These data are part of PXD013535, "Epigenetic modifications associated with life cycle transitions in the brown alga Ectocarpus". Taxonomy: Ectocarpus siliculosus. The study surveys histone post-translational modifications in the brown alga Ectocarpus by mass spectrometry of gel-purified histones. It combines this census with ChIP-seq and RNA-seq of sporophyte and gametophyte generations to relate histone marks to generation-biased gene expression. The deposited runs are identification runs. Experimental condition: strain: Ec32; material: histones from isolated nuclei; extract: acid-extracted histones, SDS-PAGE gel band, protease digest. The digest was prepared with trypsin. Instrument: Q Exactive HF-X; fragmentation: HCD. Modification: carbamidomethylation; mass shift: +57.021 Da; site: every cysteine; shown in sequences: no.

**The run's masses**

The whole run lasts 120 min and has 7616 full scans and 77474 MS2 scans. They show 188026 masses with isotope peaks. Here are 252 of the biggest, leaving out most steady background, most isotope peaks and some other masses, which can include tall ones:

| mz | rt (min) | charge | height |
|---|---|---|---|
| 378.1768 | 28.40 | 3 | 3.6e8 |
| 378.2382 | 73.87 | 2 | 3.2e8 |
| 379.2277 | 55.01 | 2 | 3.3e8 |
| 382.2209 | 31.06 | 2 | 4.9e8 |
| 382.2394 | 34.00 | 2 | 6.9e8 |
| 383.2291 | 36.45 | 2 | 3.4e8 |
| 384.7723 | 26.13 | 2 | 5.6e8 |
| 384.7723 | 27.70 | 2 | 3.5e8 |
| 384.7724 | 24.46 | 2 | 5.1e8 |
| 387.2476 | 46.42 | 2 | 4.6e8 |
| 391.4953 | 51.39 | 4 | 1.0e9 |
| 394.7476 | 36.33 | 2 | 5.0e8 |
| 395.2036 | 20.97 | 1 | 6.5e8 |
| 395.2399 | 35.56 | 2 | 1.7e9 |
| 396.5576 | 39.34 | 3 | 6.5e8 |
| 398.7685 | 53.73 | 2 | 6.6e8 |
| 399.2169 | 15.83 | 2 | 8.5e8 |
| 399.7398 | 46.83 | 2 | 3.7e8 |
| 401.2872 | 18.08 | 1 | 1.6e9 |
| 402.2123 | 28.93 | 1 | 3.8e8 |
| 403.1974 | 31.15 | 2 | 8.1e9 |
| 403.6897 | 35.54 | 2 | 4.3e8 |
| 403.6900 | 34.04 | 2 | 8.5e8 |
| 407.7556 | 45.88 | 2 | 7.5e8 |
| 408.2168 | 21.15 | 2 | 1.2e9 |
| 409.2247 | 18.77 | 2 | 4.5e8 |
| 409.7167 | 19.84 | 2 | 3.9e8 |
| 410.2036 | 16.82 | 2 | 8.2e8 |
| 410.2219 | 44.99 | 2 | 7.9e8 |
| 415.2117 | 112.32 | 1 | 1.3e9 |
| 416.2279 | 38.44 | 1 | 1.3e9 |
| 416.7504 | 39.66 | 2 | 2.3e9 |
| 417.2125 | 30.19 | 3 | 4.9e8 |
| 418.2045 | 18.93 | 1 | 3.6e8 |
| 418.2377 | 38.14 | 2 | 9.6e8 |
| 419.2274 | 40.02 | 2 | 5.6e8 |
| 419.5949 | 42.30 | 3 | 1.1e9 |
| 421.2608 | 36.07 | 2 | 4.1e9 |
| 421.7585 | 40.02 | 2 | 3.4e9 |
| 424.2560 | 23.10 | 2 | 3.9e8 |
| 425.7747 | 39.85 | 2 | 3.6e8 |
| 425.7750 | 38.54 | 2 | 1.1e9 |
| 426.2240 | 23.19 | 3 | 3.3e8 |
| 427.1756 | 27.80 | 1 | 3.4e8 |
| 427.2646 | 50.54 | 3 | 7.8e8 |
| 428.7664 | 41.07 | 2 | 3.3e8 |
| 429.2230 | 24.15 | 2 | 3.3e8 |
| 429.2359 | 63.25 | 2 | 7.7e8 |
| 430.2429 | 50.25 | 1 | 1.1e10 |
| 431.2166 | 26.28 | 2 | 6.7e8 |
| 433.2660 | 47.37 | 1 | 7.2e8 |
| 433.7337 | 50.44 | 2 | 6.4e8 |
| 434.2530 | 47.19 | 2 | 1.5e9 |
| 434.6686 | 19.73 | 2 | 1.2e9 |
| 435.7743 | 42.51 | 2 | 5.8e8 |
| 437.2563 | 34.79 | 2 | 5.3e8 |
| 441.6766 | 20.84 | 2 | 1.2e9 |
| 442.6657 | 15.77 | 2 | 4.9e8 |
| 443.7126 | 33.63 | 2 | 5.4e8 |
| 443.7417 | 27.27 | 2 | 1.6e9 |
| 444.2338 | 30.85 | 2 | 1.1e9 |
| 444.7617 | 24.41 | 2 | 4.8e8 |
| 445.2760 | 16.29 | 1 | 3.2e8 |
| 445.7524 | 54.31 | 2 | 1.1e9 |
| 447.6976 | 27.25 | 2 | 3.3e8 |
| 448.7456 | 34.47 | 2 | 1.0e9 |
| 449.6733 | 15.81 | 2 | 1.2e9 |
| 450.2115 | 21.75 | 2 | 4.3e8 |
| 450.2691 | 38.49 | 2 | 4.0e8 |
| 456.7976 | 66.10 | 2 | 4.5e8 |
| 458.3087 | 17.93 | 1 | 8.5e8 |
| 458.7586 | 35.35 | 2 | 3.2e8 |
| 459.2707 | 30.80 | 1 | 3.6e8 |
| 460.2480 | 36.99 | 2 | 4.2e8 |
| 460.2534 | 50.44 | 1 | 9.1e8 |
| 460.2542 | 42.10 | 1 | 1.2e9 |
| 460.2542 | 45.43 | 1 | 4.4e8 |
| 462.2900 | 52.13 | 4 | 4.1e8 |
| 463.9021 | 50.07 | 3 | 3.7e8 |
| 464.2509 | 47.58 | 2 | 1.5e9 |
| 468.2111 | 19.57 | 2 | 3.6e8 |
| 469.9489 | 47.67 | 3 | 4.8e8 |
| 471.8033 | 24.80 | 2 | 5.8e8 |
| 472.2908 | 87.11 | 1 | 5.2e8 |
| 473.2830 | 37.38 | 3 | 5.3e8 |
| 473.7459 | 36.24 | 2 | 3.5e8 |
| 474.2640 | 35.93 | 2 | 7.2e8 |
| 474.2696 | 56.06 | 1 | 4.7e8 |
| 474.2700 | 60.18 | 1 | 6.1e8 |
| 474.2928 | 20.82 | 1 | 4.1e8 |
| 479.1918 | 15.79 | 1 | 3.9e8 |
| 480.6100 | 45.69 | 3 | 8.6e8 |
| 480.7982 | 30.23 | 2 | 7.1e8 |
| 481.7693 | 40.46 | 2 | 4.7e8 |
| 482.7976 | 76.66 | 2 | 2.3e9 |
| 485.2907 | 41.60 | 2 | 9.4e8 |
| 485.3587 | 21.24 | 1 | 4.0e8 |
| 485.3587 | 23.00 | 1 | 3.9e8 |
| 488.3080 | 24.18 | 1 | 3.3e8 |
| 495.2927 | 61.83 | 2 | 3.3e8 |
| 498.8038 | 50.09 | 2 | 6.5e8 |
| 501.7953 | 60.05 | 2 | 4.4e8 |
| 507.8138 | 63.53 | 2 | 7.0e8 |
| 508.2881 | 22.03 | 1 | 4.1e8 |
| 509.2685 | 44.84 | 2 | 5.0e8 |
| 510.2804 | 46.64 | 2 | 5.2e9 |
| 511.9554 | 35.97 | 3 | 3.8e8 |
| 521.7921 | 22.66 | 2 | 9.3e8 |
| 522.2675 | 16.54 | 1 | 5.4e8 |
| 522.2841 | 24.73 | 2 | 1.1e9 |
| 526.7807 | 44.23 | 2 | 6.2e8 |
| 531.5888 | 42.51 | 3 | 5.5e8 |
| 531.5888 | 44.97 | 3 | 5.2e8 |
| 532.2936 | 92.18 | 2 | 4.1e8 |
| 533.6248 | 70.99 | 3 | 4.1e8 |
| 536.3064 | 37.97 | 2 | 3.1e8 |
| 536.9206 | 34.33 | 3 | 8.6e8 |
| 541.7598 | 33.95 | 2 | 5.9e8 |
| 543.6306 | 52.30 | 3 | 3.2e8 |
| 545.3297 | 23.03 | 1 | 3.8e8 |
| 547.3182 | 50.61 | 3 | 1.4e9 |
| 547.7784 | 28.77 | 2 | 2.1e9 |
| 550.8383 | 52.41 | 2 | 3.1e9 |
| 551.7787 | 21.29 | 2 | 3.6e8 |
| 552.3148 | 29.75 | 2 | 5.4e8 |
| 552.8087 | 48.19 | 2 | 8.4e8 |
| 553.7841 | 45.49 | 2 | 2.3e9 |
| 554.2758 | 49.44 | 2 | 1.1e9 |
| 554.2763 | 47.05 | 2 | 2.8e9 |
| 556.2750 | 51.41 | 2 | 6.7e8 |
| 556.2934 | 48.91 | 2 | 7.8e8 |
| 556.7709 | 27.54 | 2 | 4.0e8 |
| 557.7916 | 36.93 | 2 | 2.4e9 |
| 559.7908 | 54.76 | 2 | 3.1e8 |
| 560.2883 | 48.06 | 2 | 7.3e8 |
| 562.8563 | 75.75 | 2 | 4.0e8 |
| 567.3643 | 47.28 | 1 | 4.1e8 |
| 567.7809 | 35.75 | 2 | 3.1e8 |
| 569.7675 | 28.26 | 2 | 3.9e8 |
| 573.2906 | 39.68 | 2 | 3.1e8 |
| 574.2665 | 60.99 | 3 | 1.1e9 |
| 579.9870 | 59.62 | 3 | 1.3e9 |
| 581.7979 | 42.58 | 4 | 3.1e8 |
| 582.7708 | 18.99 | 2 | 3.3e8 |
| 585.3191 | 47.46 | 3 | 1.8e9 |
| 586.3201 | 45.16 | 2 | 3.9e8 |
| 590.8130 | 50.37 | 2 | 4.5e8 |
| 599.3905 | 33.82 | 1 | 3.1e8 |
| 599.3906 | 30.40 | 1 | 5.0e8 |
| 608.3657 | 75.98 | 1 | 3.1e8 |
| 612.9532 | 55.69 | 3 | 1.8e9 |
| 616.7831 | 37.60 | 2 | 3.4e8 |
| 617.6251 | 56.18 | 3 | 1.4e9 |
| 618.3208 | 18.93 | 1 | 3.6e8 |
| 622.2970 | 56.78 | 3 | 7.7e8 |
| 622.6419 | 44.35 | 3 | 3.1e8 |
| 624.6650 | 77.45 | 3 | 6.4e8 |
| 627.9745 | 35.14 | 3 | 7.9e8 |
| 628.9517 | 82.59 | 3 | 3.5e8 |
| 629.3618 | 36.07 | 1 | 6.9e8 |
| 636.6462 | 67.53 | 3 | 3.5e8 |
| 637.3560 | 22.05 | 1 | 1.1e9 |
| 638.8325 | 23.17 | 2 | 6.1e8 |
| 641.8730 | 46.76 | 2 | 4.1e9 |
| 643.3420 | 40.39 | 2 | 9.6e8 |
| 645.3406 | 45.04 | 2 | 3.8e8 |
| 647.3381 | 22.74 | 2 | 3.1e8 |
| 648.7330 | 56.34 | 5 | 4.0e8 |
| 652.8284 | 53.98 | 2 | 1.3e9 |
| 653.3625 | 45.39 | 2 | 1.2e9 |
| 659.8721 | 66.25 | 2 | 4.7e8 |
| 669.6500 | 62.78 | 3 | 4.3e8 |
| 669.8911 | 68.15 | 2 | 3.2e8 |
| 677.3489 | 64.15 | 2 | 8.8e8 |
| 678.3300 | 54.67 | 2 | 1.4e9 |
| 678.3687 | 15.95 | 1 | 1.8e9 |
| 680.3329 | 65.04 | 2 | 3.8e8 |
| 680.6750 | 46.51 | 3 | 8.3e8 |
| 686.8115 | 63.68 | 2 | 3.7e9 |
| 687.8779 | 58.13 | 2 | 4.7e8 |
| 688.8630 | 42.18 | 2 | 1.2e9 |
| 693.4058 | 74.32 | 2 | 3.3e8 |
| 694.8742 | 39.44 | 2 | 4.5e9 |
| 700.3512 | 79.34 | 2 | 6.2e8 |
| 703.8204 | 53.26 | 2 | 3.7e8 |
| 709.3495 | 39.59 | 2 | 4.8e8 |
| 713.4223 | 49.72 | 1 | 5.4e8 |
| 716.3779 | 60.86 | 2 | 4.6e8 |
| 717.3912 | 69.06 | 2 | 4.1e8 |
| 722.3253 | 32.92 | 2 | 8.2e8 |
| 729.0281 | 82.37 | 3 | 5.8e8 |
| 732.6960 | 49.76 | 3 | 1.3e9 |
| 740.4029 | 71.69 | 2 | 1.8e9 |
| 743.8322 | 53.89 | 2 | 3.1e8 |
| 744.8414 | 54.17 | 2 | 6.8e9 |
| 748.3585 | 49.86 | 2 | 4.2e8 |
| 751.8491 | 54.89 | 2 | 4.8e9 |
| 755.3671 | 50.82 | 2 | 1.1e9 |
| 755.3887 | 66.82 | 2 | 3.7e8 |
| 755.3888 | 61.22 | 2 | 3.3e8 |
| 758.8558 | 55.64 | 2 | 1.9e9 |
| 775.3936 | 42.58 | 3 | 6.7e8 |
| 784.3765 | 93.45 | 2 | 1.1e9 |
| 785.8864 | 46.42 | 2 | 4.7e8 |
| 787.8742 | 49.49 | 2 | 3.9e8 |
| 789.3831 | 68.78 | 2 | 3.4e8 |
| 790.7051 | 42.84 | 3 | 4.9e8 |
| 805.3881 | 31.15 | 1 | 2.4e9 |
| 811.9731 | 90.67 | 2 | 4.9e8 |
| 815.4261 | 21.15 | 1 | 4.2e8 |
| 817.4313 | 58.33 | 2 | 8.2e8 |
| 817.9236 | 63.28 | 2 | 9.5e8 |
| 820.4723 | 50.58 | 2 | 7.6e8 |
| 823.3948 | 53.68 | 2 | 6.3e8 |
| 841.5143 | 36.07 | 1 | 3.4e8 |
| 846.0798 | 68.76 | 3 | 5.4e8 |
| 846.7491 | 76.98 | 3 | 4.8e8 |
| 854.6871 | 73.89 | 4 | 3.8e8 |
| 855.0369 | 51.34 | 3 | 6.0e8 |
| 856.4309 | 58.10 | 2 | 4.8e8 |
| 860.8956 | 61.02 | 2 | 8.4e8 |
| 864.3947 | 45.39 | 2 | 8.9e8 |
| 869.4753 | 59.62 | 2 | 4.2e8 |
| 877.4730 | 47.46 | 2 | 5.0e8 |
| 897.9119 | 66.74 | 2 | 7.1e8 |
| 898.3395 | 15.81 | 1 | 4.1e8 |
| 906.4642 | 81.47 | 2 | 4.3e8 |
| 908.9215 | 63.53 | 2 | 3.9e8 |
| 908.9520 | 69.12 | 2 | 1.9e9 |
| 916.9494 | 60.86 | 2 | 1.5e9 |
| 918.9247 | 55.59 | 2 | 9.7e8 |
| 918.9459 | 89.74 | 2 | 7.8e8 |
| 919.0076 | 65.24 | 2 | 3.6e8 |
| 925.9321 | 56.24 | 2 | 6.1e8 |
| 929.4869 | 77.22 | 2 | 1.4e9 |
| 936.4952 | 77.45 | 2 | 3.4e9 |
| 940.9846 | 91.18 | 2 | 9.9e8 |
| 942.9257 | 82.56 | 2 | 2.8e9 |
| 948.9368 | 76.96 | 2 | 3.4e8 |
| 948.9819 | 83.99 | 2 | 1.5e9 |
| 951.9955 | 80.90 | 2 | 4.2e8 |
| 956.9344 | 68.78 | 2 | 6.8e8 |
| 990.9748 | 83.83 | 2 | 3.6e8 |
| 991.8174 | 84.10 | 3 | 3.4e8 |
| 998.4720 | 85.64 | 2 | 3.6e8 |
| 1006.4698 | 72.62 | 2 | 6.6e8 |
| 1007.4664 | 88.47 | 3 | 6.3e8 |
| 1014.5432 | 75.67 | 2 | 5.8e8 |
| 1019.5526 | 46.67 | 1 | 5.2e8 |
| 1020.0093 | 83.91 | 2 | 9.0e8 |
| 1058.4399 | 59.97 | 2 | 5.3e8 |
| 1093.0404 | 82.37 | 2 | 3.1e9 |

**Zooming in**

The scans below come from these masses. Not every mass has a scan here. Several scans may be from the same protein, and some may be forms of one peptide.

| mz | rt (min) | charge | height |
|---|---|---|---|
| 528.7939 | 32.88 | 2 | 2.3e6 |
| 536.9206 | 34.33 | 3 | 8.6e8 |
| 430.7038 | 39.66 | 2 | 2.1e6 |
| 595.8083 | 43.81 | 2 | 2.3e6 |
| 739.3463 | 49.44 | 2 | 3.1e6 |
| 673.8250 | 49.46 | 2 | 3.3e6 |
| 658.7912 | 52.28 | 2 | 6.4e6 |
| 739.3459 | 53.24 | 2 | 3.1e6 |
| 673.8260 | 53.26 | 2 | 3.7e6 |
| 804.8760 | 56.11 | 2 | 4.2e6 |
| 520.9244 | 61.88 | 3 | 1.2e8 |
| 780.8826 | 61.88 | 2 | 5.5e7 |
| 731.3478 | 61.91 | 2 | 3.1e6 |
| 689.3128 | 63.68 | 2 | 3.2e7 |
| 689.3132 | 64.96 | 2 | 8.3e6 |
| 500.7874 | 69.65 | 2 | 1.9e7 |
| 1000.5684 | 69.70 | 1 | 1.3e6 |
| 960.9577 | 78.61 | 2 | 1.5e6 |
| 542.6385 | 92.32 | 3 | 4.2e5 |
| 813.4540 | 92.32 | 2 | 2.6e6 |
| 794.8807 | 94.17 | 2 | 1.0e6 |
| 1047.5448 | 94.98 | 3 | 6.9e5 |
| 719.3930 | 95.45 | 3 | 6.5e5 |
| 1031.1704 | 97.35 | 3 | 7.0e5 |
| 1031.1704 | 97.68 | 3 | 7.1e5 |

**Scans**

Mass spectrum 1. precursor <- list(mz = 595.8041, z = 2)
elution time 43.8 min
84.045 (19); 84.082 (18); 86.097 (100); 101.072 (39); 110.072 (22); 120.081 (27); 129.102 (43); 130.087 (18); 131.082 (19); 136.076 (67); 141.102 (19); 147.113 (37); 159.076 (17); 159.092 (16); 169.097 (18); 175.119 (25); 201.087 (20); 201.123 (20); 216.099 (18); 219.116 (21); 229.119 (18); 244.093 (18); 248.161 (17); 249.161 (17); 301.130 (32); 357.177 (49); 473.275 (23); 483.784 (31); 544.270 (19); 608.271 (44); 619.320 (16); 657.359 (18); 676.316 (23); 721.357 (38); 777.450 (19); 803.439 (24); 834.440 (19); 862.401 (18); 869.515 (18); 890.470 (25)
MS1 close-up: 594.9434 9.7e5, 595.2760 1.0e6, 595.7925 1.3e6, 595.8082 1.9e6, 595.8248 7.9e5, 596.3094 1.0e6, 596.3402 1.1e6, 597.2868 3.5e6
Best match: LDQLIADM[Oxidation]AGK
Assignment confidence: probable, 90%
What each peak is:
| m/z | ion |
|---|---|
| 147.113 | y1 |
| 608.271 | y6 |
| 721.357 | y7 |
| 834.440 | y8 |
| 229.119 | b2 |
| 357.177 | b3 |
| 129.102 | y1-H2O |
| 130.087 | y1-NH3 |
| 544.270 | y6-CH4SO |
| 657.359 | y7-CH4SO |
| 201.123 | a2 |
| 84.045 | imm Q-NH3 |
| 84.082 | imm K-NH3 |
| 86.097 | imm L/I |
| 101.072 | imm Q |

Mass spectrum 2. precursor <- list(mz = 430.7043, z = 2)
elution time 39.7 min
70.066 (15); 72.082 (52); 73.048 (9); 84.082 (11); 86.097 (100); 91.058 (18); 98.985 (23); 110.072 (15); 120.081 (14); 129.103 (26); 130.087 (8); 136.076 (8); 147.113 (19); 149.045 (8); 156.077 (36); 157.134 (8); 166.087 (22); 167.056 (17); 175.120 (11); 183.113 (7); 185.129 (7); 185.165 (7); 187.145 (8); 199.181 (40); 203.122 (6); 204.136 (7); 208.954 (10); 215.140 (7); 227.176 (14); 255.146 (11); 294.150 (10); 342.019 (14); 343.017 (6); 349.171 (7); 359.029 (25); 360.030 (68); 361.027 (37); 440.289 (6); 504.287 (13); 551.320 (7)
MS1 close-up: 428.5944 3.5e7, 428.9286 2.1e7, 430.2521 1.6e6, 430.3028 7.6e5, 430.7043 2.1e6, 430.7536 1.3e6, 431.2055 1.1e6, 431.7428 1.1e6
Best match: unassigned

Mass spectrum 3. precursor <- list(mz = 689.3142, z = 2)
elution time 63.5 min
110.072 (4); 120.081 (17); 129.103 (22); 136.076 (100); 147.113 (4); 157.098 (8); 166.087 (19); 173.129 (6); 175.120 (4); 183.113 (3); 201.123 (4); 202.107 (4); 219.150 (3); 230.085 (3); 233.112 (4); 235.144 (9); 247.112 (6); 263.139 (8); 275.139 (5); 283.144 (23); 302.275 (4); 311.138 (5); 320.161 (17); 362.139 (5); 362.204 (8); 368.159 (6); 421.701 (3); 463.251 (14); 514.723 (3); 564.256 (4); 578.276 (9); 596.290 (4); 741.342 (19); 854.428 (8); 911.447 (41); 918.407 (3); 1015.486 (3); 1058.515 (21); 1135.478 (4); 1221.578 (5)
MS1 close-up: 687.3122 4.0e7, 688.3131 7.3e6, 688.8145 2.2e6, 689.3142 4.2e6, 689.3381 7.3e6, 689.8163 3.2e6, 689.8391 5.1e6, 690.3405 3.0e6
Best match: VM[Oxidation]DLMVHMATVD
Assignment confidence: possible, 45%
What each peak is:
| m/z | ion |
|---|---|
| 233.112 | y2 |
| 247.112 | b2 |
| 362.139 | b3 |
| 421.701 | b7 2+ |
| 183.113 | b2-CH4SO |
| 564.256 | b10-H2O 2+ |
| 110.072 | imm H |

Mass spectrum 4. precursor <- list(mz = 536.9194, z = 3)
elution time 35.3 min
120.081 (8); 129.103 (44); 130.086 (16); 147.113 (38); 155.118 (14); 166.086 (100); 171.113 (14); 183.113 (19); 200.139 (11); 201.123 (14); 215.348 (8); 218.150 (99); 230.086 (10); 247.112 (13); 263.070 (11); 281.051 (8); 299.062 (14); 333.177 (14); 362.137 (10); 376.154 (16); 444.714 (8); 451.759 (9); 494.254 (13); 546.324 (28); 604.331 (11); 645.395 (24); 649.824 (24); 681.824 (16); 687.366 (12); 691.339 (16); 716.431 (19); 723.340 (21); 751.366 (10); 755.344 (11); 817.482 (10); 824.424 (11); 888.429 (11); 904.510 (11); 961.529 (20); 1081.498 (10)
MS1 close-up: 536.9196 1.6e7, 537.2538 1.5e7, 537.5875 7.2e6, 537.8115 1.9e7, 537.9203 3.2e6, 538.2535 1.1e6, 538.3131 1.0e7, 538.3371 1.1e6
Best match: VMDLM[Dioxidation]VHM[Oxidation]ATVDAK
Assignment confidence: unlikely, 35%
Alternatives: VM[Dioxidation]DLMVHM[Oxidation]ATVDAK (unlikely, 25%); VM[Oxidation]DLM[Dioxidation]VHMATVDAK (unlikely, 25%)
The peaks do not settle the modification site.
What each peak is under the best match:
| m/z | ion |
|---|---|
| 147.113 | y1 |
| 218.150 | y2 |
| 333.177 | y3 |
| 604.331 | y6 |
| 751.366 | y7 |
| 888.429 | y8 |
| 444.714 | y8 2+ |
| 494.254 | y9 2+ |
| 755.344 | y13 2+ |
| 129.103 | y1-H2O |
| 130.086 | y1-NH3 |
| 200.139 | y2-H2O |
| 201.123 | y2-NH3 |
| 687.366 | y7-CH4SO |
| 824.424 | y8-CH4SO |
| 723.340 | y13-CH4SO 2+ |

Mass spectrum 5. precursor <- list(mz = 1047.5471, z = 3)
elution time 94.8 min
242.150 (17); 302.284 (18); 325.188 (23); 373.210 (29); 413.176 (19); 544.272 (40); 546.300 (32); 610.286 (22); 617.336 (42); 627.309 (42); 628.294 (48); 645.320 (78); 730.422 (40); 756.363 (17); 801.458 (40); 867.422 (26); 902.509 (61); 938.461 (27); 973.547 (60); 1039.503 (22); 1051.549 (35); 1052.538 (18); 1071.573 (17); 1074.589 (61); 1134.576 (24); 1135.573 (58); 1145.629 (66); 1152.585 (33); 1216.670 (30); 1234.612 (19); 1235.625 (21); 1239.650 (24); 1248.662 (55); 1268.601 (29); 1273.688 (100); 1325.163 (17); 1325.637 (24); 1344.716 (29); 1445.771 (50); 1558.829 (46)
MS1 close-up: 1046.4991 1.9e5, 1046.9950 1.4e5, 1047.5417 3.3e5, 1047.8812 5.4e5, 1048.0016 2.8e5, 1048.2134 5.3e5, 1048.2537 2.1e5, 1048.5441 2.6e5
Best match: NSASALTPPATAAESAAAITAGAATATAIATQAAR
Assignment confidence: probable, 90%
What each peak is:
| m/z | ion |
|---|---|
| 546.300 | y5 |
| 617.336 | y6 |
| 730.422 | y7 |
| 801.458 | y8 |
| 902.509 | y9 |
| 973.547 | y10 |
| 1074.589 | y11 |
| 1145.629 | y12 |
| 1216.670 | y13 |
| 1273.688 | y14 |
| 1344.716 | y15 |
| 1445.771 | y16 |
| 1248.662 | y28 2+ |
| 544.272 | b6 |
| 645.320 | b7 |
| 1239.650 | y28-H2O 2+ |
| 413.176 | b5-H2O |
| 627.309 | b7-H2O |
| 628.294 | b7-NH3 |
| 1135.573 | b13-H2O |
| 373.210 | internal-SALT |

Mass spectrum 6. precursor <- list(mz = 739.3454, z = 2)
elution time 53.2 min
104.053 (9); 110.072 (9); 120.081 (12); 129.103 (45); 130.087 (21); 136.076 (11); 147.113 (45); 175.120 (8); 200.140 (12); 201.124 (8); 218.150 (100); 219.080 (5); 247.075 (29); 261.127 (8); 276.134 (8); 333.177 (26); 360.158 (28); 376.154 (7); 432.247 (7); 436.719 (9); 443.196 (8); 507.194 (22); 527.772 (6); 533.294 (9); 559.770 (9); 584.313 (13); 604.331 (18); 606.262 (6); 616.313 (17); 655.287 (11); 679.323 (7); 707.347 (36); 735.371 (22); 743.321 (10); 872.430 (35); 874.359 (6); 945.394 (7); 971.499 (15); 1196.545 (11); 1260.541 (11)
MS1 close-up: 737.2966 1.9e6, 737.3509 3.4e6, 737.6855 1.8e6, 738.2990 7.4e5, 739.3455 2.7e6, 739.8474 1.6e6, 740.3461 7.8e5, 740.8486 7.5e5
Best match: MDLM[Oxidation]VHMATVDAK
Assignment confidence: confident, 99%
What each peak is:
| m/z | ion |
|---|---|
| 147.113 | y1 |
| 218.150 | y2 |
| 333.177 | y3 |
| 432.247 | y4 |
| 533.294 | y5 |
| 604.331 | y6 |
| 735.371 | y7 |
| 872.430 | y8 |
| 436.719 | y8 2+ |
| 971.499 | y9 |
| 559.770 | y10 2+ |
| 616.313 | y11 2+ |
| 247.075 | b2 |
| 360.158 | b3 |
| 507.194 | b4 |
| 606.262 | b5 |
| 743.321 | b6 |
| 874.359 | b7 |
| 945.394 | b8 |
| 1260.541 | b11 |
| 129.103 | y1-H2O |
| 130.087 | y1-NH3 |
| 200.140 | y2-H2O |
| 201.124 | y2-NH3 |
| 527.772 | y10-CH4SO 2+ |
| 584.313 | y11-CH4SO 2+ |
| 443.196 | b4-CH4SO |
| 679.323 | b6-CH4SO |
| 1196.545 | b11-CH4SO |
| 219.080 | a2 |
| 707.347 | precursor-CH4SO 2+ |
| 261.127 | internal-LM[Oxidation] |
| 376.154 | internal-DLM[Oxidation] |
| 104.053 | imm M |
| 110.072 | imm H |

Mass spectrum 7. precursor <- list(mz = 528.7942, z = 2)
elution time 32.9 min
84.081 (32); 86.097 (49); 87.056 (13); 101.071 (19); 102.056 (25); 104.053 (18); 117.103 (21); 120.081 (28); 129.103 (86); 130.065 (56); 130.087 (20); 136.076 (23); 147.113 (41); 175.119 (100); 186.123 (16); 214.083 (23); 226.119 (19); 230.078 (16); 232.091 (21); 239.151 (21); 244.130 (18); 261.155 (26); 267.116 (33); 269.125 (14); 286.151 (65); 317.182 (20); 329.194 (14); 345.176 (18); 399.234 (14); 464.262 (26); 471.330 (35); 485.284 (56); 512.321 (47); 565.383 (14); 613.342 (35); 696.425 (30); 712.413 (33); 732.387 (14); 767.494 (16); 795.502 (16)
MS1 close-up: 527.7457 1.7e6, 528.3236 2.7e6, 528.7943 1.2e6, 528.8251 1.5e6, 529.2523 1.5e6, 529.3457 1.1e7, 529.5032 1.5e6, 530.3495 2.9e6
Best match: SSGLVQPGGVR
Assignment confidence: confident, 99%
What each peak is:
| m/z | ion |
|---|---|
| 175.119 | y1 |
| 485.284 | y5 |
| 613.342 | y6 |
| 712.413 | y7 |
| 232.091 | b3 |
| 345.176 | b4 |
| 214.083 | b3-H2O |
| 317.182 | a4 |
| 86.097 | imm L/I |
| 101.071 | imm Q |

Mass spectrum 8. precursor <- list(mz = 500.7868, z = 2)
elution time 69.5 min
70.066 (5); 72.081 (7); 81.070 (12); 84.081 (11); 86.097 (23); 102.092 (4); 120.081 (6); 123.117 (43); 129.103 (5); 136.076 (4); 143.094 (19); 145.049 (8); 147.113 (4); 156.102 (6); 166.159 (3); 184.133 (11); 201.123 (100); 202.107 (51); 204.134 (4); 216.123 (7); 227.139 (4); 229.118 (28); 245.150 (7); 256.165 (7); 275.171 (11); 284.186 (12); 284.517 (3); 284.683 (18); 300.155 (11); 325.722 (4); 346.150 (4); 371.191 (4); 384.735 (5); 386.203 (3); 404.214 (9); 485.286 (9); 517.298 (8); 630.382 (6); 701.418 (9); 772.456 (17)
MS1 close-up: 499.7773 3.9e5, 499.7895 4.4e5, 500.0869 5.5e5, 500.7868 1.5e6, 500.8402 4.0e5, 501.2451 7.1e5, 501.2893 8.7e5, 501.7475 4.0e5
Best match: DIAALIEAGK
Assignment confidence: confident, 99%
What each peak is:
| m/z | ion |
|---|---|
| 147.113 | y1 |
| 204.134 | y2 |
| 275.171 | y3 |
| 404.214 | y4 |
| 517.298 | y5 |
| 630.382 | y6 |
| 701.418 | y7 |
| 772.456 | y8 |
| 229.118 | b2 |
| 300.155 | b3 |
| 371.191 | b4 |
| 129.103 | y1-H2O |
| 386.203 | y4-H2O |
| 201.123 | a2 |
| 256.165 | internal-IAA |
| 84.081 | imm K-NH3 |
| 86.097 | imm L/I |

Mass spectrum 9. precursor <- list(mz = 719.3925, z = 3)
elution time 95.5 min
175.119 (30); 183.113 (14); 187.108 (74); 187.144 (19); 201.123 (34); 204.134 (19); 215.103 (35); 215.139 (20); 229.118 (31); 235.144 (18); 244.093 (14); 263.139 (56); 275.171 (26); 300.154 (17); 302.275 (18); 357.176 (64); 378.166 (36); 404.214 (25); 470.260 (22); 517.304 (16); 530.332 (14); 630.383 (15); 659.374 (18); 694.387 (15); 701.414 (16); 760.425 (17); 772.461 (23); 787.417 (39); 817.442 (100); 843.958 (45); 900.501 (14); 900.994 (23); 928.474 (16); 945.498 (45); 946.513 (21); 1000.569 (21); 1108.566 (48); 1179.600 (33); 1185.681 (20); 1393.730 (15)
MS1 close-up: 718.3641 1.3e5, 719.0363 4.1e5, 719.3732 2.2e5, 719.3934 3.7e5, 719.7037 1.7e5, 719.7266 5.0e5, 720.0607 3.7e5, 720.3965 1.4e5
Relative to scan 8, this peptide measures about 1155.60 Da heavier. Recurring here: that scan's y2, y3, y4, y6, y7 and y8.
Best match: LDQLIADMAGKDIAALIEAGK
Assignment confidence: confident, 99%
What each peak is:
| m/z | ion |
|---|---|
| 204.134 | y2 |
| 275.171 | y3 |
| 404.214 | y4 |
| 630.383 | y6 |
| 701.414 | y7 |
| 772.461 | y8 |
| 1000.569 | y10 |
| 1185.681 | y12 |
| 694.387 | y14 2+ |
| 787.417 | y16 2+ |
| 843.958 | y17 2+ |
| 900.501 | y18 2+ |
| 229.118 | b2 |
| 357.176 | b3 |
| 470.260 | b4 |
| 187.108 | y2-NH3 |
| 201.123 | a2 |
| 244.093 | internal-DQ |
| 300.154 | internal-IAD |
Looks chimeric with: DVYVEGVTLAYQGTELLER, charge 3, m/z 719.04; its peaks: y1 175.119, b2 215.103, b3 378.166, y4 530.332, y5 659.374, y6 760.425, y7 817.442, y8 945.498, y9 1108.566, y10 1179.600, y12 1393.730

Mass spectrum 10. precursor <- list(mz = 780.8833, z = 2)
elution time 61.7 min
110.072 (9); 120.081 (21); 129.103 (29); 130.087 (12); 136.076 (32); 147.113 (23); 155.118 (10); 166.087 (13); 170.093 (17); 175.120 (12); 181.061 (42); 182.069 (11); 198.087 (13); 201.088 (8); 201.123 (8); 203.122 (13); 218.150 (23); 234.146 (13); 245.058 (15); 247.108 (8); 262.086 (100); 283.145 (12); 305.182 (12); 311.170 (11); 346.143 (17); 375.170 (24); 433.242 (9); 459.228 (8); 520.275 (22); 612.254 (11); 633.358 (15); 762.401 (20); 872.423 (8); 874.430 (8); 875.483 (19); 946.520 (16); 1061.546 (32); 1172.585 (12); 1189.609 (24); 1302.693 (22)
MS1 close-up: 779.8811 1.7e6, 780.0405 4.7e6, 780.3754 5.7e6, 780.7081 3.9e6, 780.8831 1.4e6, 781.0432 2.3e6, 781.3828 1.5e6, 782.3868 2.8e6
Against scan 6, this peptide measures about 83.08 Da heavier. Shared peaks include scan 6's y1, y2 and y8.
Best match: VMDLMVHMATVDAK
Assignment confidence: probable, 90%
What each peak is:
| m/z | ion |
|---|---|
| 147.113 | y1 |
| 218.150 | y2 |
| 872.423 | y8 |
| 346.143 | b3 |
| 459.228 | b4 |
| 129.103 | y1-H2O |
| 130.087 | y1-NH3 |
| 201.123 | y2-NH3 |
| 203.122 | a2 |
| 110.072 | imm H |

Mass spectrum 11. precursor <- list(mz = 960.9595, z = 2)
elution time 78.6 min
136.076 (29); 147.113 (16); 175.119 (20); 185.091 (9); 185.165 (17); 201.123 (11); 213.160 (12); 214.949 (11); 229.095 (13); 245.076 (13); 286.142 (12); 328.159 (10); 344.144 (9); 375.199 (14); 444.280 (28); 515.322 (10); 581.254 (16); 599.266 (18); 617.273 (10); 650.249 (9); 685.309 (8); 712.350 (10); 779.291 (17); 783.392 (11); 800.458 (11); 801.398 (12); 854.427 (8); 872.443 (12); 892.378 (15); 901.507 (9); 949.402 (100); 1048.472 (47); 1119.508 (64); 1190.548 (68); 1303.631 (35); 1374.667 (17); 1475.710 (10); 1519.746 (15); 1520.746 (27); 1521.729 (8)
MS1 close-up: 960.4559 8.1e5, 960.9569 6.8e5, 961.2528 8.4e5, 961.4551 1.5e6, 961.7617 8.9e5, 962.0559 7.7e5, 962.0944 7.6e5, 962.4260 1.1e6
Best match: EDVTTALAAVGIECDEAR with an M+1 precursor
Assignment confidence: confident, 99%
What each peak is:
| m/z | ion |
|---|---|
| 175.119 | y1 |
| 375.199 | y3 |
| 650.249 | y5 |
| 779.291 | y6 |
| 892.378 | y7 |
| 949.402 | y8 |
| 1048.472 | y9 |
| 1119.508 | y10 |
| 1190.548 | y11 |
| 1303.631 | y12 |
| 1374.667 | y13 |
| 1475.710 | y14 |
| 245.076 | b2 |
| 344.144 | b3 |
| 617.273 | b6 |
| 801.398 | b8 |
| 872.443 | b9 |
| 599.266 | b6-H2O |
| 712.350 | b7-H2O |
| 783.392 | b8-H2O |
| 854.427 | b9-H2O |
| 201.123 | internal-VT |

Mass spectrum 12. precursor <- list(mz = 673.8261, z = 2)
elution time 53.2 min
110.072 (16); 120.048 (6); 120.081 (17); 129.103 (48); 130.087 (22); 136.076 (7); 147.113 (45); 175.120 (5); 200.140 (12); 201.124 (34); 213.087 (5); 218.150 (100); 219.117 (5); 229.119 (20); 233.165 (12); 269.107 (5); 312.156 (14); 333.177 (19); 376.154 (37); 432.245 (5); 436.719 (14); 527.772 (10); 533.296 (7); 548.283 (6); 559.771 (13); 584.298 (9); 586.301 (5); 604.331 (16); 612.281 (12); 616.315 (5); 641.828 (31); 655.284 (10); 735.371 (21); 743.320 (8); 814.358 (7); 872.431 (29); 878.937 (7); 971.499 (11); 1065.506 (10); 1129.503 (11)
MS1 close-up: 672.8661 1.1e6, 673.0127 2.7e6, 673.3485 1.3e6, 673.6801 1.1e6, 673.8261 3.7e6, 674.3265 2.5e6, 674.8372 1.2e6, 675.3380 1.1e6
Against scan 6, the neutral mass is about 131.04 Da lighter. The two peak together, so the shorter may have broken off the longer in the ion source. Shared peaks include that scan's y5, y6, y7, y8, y8 2+, y9, y10 2+ and y11 2+. Moved by the same mass: scan 6's b3 to 229.119 (b2 here), b4 to 376.154 (b3 here), b6 to 612.281 (b5 here), b7 to 743.320 (b6 here), b8 to 814.358 (b7 here).
Best match: DLM[Oxidation]VHMATVDAK
Assignment confidence: confident, 99%
What each peak is:
| m/z | ion |
|---|---|
| 147.113 | y1 |
| 218.150 | y2 |
| 333.177 | y3 |
| 432.245 | y4 |
| 533.296 | y5 |
| 604.331 | y6 |
| 735.371 | y7 |
| 872.431 | y8 |
| 436.719 | y8 2+ |
| 971.499 | y9 |
| 559.771 | y10 2+ |
| 616.315 | y11 2+ |
| 229.119 | b2 |
| 376.154 | b3 |
| 612.281 | b5 |
| 743.320 | b6 |
| 814.358 | b7 |
| 1129.503 | b10 |
| 129.103 | y1-H2O |
| 130.087 | y1-NH3 |
| 200.140 | y2-H2O |
| 527.772 | y10-CH4SO 2+ |
| 312.156 | b3-CH4SO |
| 548.283 | b5-CH4SO |
| 1065.506 | b10-CH4SO |
| 201.124 | a2 |
| 641.828 | precursor-CH4SO 2+ |
| 269.107 | internal-HM |
| 110.072 | imm H |

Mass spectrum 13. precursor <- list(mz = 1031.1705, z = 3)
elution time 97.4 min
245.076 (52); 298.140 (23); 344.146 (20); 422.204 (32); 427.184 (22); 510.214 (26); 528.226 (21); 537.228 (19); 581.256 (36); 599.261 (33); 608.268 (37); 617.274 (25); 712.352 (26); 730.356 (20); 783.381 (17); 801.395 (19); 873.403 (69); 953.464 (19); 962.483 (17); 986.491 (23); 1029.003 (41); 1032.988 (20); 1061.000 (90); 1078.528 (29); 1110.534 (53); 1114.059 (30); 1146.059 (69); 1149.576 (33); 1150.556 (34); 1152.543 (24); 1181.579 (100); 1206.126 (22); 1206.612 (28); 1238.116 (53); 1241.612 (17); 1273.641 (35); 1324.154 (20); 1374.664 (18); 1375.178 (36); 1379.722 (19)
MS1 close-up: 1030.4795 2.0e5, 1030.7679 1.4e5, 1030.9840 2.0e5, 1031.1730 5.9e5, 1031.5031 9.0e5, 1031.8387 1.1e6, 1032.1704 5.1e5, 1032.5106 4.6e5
Best match: EDVTTALAAVGIECDEARLDQLIADM[Oxidation]AGK
Assignment confidence: probable, 90%
What each peak is:
| m/z | ion |
|---|---|
| 422.204 | y4 |
| 537.228 | y5 |
| 608.268 | y6 |
| 962.483 | y9 |
| 1061.000 | y19 2+ |
| 1110.534 | y20 2+ |
| 1146.059 | y21 2+ |
| 1181.579 | y22 2+ |
| 1238.116 | y23 2+ |
| 1273.641 | y24 2+ |
| 1324.154 | y25 2+ |
| 1374.664 | y26 2+ |
| 245.076 | b2 |
| 344.146 | b3 |
| 617.274 | b6 |
| 730.356 | b7 |
| 801.395 | b8 |
| 1029.003 | y19-CH4SO 2+ |
| 1078.528 | y20-CH4SO 2+ |
| 1149.576 | y22-CH4SO 2+ |
| 427.184 | b4-H2O |
| 528.226 | b5-H2O |
| 599.261 | b6-H2O |
| 712.352 | b7-H2O |
| 783.381 | b8-H2O |

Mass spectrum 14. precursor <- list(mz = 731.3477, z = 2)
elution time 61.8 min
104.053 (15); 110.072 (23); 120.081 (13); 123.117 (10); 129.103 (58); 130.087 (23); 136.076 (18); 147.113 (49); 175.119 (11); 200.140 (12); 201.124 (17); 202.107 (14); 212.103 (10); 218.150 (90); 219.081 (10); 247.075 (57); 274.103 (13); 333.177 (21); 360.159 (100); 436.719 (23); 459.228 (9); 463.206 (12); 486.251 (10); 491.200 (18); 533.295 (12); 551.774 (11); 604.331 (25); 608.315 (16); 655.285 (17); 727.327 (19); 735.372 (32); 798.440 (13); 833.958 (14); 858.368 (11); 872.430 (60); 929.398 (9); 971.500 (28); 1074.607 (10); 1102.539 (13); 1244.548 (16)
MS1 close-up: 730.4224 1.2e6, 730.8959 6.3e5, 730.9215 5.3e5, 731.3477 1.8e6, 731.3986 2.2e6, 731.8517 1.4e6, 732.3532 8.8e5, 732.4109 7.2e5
Against scan 6, the neutral mass is about 16.00 Da lighter. The peaks in common include that scan's y2, y3, y5, y6, y7, y8, y8 2+ and y9. Moved by the same mass: that scan's b4 to 491.200, b6 to 727.327, b7 to 858.368, b8 to 929.398, b11 to 1244.548.
Best match: MDLMVHMATVDAK
Assignment confidence: confident, 99%
What each peak is:
| m/z | ion |
|---|---|
| 147.113 | y1 |
| 218.150 | y2 |
| 333.177 | y3 |
| 533.295 | y5 |
| 604.331 | y6 |
| 735.372 | y7 |
| 872.430 | y8 |
| 436.719 | y8 2+ |
| 971.500 | y9 |
| 486.251 | y9 2+ |
| 1102.539 | y10 |
| 551.774 | y10 2+ |
| 608.315 | y11 2+ |
| 247.075 | b2 |
| 360.159 | b3 |
| 491.200 | b4 |
| 727.327 | b6 |
| 858.368 | b7 |
| 929.398 | b8 |
| 1244.548 | b11 |
| 129.103 | y1-H2O |
| 130.087 | y1-NH3 |
| 200.140 | y2-H2O |
| 201.124 | y2-NH3 |
| 219.081 | a2 |
| 463.206 | a4 |
| 459.228 | internal-DLMV |
| 104.053 | imm M |
| 110.072 | imm H |

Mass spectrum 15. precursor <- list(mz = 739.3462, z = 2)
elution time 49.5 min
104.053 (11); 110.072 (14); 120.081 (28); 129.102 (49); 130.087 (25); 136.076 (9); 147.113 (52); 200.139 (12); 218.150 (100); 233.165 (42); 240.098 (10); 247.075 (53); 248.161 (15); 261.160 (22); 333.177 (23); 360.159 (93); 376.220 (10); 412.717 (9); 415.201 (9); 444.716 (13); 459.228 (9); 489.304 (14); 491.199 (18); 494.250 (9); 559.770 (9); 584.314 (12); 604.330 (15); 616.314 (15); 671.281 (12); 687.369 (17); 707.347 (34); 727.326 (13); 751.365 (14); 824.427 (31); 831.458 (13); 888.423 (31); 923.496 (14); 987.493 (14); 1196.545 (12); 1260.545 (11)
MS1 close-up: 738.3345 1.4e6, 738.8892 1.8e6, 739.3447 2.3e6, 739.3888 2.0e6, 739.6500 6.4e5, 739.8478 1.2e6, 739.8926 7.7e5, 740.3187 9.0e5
Same precursor as scan 6, but 4 min earlier. A modification may sit on another residue here, which would move the fragments between the two sites. Shared peaks include scan 6's b3, b11, y1, y2, y3, y6, y10 2+ and y11 2+.
Best match: MDLMVHM[Oxidation]ATVDAK
Assignment confidence: confident, 99%
What each peak is:
| m/z | ion |
|---|---|
| 147.113 | y1 |
| 218.150 | y2 |
| 333.177 | y3 |
| 604.330 | y6 |
| 751.365 | y7 |
| 888.423 | y8 |
| 444.716 | y8 2+ |
| 987.493 | y9 |
| 494.250 | y9 2+ |
| 559.770 | y10 2+ |
| 616.314 | y11 2+ |
| 247.075 | b2 |
| 360.159 | b3 |
| 491.199 | b4 |
| 727.326 | b6 |
| 1260.545 | b11 |
| 129.102 | y1-H2O |
| 130.087 | y1-NH3 |
| 200.139 | y2-H2O |
| 687.369 | y7-CH4SO |
| 824.427 | y8-CH4SO |
| 412.717 | y8-CH4SO 2+ |
| 923.496 | y9-CH4SO |
| 584.314 | y11-CH4SO 2+ |
| 1196.545 | b11-CH4SO |
| 707.347 | precursor-CH4SO 2+ |
| 459.228 | internal-DLMV |
| 104.053 | imm M |
| 110.072 | imm H |

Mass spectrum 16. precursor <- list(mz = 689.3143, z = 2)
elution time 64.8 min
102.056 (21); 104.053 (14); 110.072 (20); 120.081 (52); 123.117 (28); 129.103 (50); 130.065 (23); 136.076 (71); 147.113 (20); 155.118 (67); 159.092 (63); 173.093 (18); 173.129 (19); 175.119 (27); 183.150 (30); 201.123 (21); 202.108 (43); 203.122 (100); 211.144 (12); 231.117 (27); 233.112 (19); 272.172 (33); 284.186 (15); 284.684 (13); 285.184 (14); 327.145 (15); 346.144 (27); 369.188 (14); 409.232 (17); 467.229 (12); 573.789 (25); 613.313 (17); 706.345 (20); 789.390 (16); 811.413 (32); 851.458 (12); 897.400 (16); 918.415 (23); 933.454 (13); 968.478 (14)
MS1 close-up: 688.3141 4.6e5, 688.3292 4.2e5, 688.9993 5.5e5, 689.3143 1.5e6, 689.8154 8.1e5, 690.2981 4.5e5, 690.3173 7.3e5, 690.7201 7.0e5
Best match: no reliable match

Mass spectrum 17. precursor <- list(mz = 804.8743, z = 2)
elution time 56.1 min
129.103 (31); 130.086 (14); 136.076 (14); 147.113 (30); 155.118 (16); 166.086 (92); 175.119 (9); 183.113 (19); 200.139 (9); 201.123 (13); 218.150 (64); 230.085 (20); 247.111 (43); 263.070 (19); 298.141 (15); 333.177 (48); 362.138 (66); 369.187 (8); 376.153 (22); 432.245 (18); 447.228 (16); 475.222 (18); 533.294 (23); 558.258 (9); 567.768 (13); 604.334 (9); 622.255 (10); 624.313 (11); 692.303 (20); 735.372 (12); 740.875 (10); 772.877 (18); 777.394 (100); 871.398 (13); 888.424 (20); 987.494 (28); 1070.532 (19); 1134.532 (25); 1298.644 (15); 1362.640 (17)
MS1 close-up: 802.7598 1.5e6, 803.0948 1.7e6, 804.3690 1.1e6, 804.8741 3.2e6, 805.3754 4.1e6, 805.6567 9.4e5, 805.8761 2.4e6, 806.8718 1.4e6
Relative to scan 15, the neutral mass is about 131.06 Da heavier. Recurring here: that scan's y1, y2, y3 and y6.
Best match: VM[Oxidation]DLM[Dioxidation]VHMATVDAK
Assignment confidence: probable, 85%
What each peak is:
| m/z | ion |
|---|---|
| 147.113 | y1 |
| 218.150 | y2 |
| 333.177 | y3 |
| 432.245 | y4 |
| 533.294 | y5 |
| 604.334 | y6 |
| 735.372 | y7 |
| 1134.532 | y10 |
| 567.768 | y10 2+ |
| 624.313 | y11 2+ |
| 1362.640 | y12 |
| 247.111 | b2 |
| 362.138 | b3 |
| 475.222 | b4 |
| 129.103 | y1-H2O |
| 130.086 | y1-NH3 |
| 200.139 | y2-H2O |
| 201.123 | y2-NH3 |
| 183.113 | b2-CH4SO |
| 298.141 | b3-CH4SO |
| 447.228 | a4 |
| 772.877 | precursor-CH4SO 2+ |
| 263.070 | internal-M[Oxidation]D |
| 376.153 | internal-M[Oxidation]DL |

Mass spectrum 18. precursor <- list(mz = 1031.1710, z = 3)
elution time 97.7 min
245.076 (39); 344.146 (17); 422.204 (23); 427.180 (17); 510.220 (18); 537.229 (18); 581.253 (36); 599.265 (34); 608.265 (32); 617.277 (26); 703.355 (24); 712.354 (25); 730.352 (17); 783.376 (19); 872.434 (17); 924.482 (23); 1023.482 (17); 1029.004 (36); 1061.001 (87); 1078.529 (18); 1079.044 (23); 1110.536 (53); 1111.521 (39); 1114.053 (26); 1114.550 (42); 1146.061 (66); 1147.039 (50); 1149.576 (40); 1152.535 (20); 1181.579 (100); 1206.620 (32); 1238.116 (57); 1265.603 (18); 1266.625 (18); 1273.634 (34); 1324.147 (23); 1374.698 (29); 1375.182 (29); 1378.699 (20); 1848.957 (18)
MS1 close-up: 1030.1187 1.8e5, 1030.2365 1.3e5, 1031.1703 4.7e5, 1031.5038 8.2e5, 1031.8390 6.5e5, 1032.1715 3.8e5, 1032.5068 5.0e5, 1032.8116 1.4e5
The same precursor as scan 13 and at about the same time. Recurring here: scan 13's y6, y19 2+, y20 2+, y21 2+, y22 2+, y23 2+, y24 2+ and y25 2+.
Best match: EDVTTALAAVGIECDEARLDQLIADM[Oxidation]AGK
Assignment confidence: probable, 90%
What each peak is:
| m/z | ion |
|---|---|
| 422.204 | y4 |
| 537.229 | y5 |
| 608.265 | y6 |
| 1061.001 | y19 2+ |
| 1110.536 | y20 2+ |
| 1146.061 | y21 2+ |
| 1181.579 | y22 2+ |
| 1238.116 | y23 2+ |
| 1273.634 | y24 2+ |
| 1324.147 | y25 2+ |
| 1374.698 | y26 2+ |
| 245.076 | b2 |
| 344.146 | b3 |
| 617.277 | b6 |
| 730.352 | b7 |
| 872.434 | b9 |
| 703.355 | y7-H2O |
| 1023.482 | y18-H2O 2+ |
| 1029.004 | y19-CH4SO 2+ |
| 1078.529 | y20-CH4SO 2+ |
| 1114.053 | y21-CH4SO 2+ |
| 1149.576 | y22-CH4SO 2+ |
| 427.180 | b4-H2O |
| 599.265 | b6-H2O |
| 712.354 | b7-H2O |
| 783.376 | b8-H2O |
| 1114.550 | y21-CH4SO 2+ isotope |

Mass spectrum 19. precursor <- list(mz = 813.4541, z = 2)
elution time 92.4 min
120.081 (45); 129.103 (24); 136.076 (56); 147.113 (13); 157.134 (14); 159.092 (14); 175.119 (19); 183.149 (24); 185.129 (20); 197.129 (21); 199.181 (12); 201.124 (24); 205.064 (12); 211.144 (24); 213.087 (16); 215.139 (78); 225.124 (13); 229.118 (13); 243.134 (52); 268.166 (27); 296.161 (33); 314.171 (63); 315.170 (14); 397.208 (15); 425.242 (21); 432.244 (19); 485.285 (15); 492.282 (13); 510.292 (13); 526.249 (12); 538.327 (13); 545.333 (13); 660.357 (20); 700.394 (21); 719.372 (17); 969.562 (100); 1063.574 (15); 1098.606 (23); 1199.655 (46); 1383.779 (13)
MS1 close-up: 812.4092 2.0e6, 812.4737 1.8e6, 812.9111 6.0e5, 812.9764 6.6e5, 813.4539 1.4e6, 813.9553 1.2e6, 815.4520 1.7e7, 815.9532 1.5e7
Best match: EIALTEPLVDIVEGK
Assignment confidence: confident, 99%
What each peak is:
| m/z | ion |
|---|---|
| 147.113 | y1 |
| 432.244 | y4 |
| 545.333 | y5 |
| 660.357 | y6 |
| 969.562 | y9 |
| 485.285 | y9 2+ |
| 1098.606 | y10 |
| 1199.655 | y11 |
| 1383.779 | y13 |
| 243.134 | b2 |
| 314.171 | b3 |
| 129.103 | y1-H2O |
| 315.170 | y3-H2O |
| 225.124 | b2-H2O |
| 296.161 | b3-H2O |
| 510.292 | b5-H2O |
| 1063.574 | b10-H2O |
| 215.139 | a2 |
| 157.134 | internal-IA-CO |
| 183.149 | internal-PL-CO |
| 185.129 | internal-IA |
| 201.124 | internal-DI-CO |
| 211.144 | internal-PL |
| 229.118 | internal-DI |
| 425.242 | internal-PLVD |
| 538.327 | internal-PLVDI |

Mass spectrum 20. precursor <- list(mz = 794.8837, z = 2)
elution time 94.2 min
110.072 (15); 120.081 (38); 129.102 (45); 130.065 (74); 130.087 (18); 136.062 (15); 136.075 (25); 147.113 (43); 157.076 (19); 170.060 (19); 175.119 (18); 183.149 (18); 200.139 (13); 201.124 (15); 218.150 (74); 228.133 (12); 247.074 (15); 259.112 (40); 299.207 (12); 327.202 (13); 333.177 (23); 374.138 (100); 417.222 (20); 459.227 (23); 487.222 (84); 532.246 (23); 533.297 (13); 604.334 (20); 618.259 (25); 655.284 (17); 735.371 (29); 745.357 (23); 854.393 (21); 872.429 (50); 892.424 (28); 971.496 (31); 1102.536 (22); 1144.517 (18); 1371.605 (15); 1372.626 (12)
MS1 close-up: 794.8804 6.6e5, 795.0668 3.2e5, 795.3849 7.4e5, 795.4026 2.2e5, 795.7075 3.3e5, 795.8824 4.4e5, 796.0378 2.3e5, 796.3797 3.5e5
Against scan 10, this peptide measures about 28.00 Da heavier. The peaks in common include that scan's y1, y2 and y8. Shifted by that mass: scan 10's b3 to 374.138, b4 to 487.222.
Best match: [Formyl]-VMDLMVHMATVDAK
Assignment confidence: probable, 90%
What each peak is:
| m/z | ion |
|---|---|
| 147.113 | y1 |
| 218.150 | y2 |
| 333.177 | y3 |
| 533.297 | y5 |
| 604.334 | y6 |
| 735.371 | y7 |
| 872.429 | y8 |
| 971.496 | y9 |
| 1102.536 | y10 |
| 259.112 | b2 |
| 374.138 | b3 |
| 487.222 | b4 |
| 618.259 | b5 |
| 854.393 | b7 |
| 1371.605 | b12 |
| 129.102 | y1-H2O |
| 130.087 | y1-NH3 |
| 200.139 | y2-H2O |
| 201.124 | y2-NH3 |
| 459.227 | a4 |
| 247.074 | internal-MD |
| 110.072 | imm H |

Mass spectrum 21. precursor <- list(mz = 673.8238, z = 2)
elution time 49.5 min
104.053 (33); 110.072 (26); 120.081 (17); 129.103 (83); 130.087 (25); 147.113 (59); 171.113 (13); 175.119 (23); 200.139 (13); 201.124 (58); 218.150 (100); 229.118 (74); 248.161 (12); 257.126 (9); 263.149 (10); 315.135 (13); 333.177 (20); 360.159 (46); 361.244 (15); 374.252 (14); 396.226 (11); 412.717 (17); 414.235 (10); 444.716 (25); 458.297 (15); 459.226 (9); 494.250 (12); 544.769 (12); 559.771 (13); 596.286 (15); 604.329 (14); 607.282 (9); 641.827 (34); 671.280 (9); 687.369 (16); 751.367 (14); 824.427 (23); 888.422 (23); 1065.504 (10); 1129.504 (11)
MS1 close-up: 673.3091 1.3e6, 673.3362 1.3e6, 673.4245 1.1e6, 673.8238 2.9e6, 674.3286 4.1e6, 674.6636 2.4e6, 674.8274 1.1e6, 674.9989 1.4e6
The same precursor as scan 12, but 4 min earlier. A modification may sit on another residue here, which would move the fragments between the two sites. Recurring here: that scan's b2, b10, y1, y2, y3, y6 and y10 2+.
Best match: DLMVHM[Oxidation]ATVDAK
Assignment confidence: confident, 99%
What each peak is:
| m/z | ion |
|---|---|
| 147.113 | y1 |
| 218.150 | y2 |
| 333.177 | y3 |
| 604.329 | y6 |
| 751.367 | y7 |
| 888.422 | y8 |
| 444.716 | y8 2+ |
| 494.250 | y9 2+ |
| 559.771 | y10 2+ |
| 229.118 | b2 |
| 360.159 | b3 |
| 459.226 | b4 |
| 596.286 | b5 |
| 1129.504 | b10 |
| 129.103 | y1-H2O |
| 130.087 | y1-NH3 |
| 200.139 | y2-H2O |
| 414.235 | y4-H2O |
| 687.369 | y7-CH4SO |
| 824.427 | y8-CH4SO |
| 412.717 | y8-CH4SO 2+ |
| 1065.504 | b10-CH4SO |
| 201.124 | a2 |
| 641.827 | precursor-CH4SO 2+ |
| 104.053 | imm M |
| 110.072 | imm H |

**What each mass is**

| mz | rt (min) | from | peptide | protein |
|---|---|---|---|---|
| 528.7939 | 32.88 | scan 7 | SSGLVQPGGVR | TRE |
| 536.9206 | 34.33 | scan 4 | VMDLM[Dioxidation]VHM[Oxidation]ATVDAK (site uncertain) | GAP |
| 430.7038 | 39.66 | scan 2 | unknown | - |
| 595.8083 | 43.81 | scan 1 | LDQLIADM[Oxidation]AGK | 60S acidic ribosomal protein P2 (D7G7B6) |
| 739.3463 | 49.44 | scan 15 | MDLMVHM[Oxidation]ATVDAK | GAP |
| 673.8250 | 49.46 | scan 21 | DLMVHM[Oxidation]ATVDAK | GAP |
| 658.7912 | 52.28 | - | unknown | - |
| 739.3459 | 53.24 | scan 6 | MDLM[Oxidation]VHMATVDAK | GAP |
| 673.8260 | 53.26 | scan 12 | DLM[Oxidation]VHMATVDAK | GAP |
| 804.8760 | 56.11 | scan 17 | VM[Oxidation]DLM[Dioxidation]VHMATVDAK | GAP |
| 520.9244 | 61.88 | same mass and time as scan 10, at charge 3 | VMDLMVHMATVDAK | GAP |
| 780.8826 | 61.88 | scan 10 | VMDLMVHMATVDAK | GAP |
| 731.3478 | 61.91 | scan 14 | MDLMVHMATVDAK | GAP |
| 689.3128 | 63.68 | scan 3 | VM[Oxidation]DLMVHMATVD (only a guess) | GAP, if the peptide is right |
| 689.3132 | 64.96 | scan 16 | unknown | - |
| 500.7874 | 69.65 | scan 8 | DIAALIEAGK | 60S acidic ribosomal protein P2 (D7G7B6) |
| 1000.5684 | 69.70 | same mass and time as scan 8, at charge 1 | DIAALIEAGK | 60S acidic ribosomal protein P2 (D7G7B6) |
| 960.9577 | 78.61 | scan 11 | EDVTTALAAVGIECDEAR with an M+1 precursor | 60S acidic ribosomal protein P2 (D7G7B6) |
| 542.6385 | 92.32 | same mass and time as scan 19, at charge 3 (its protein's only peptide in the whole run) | EIALTEPLVDIVEGK | type I protein arginine methyltransferase (D8LB44) (rests on one peptide) |
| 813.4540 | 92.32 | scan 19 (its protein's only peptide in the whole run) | EIALTEPLVDIVEGK | type I protein arginine methyltransferase (D8LB44) (rests on one peptide) |
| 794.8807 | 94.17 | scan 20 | [Formyl]-VMDLMVHMATVDAK | GAP |
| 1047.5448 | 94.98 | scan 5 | NSASALTPPATAAESAAAITAGAATATAIATQAAR | TRE |
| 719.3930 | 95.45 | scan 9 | LDQLIADMAGKDIAALIEAGK | 60S acidic ribosomal protein P2 (D7G7B6) |
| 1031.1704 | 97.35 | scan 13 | EDVTTALAAVGIECDEARLDQLIADM[Oxidation]AGK | 60S acidic ribosomal protein P2 (D7G7B6) |
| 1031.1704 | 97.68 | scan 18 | EDVTTALAAVGIECDEARLDQLIADM[Oxidation]AGK | 60S acidic ribosomal protein P2 (D7G7B6) |

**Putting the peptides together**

- Scans 1, 8, 9, 11, 13 and 18: 5 peptides of 60S acidic ribosomal protein P2 (Esi_0080_0071, D7G7B6). These scans cover residues 14-52 of its 110 residues.
- Scans 4, 6, 10, 12, 14, 15, 17, 20 and 21: 3 peptides of Glyceraldehyde-3-phosphate dehydrogenase (GAP, D7FSU9). These scans cover residues 367-380 of its 385 residues. Scan 3 may belong here too.
- Scans 5 and 7: 2 peptides of alpha,alpha-trehalase (TRE, D7G6T3). These scans cover residues 285-295 and 324-358 of its 427 residues.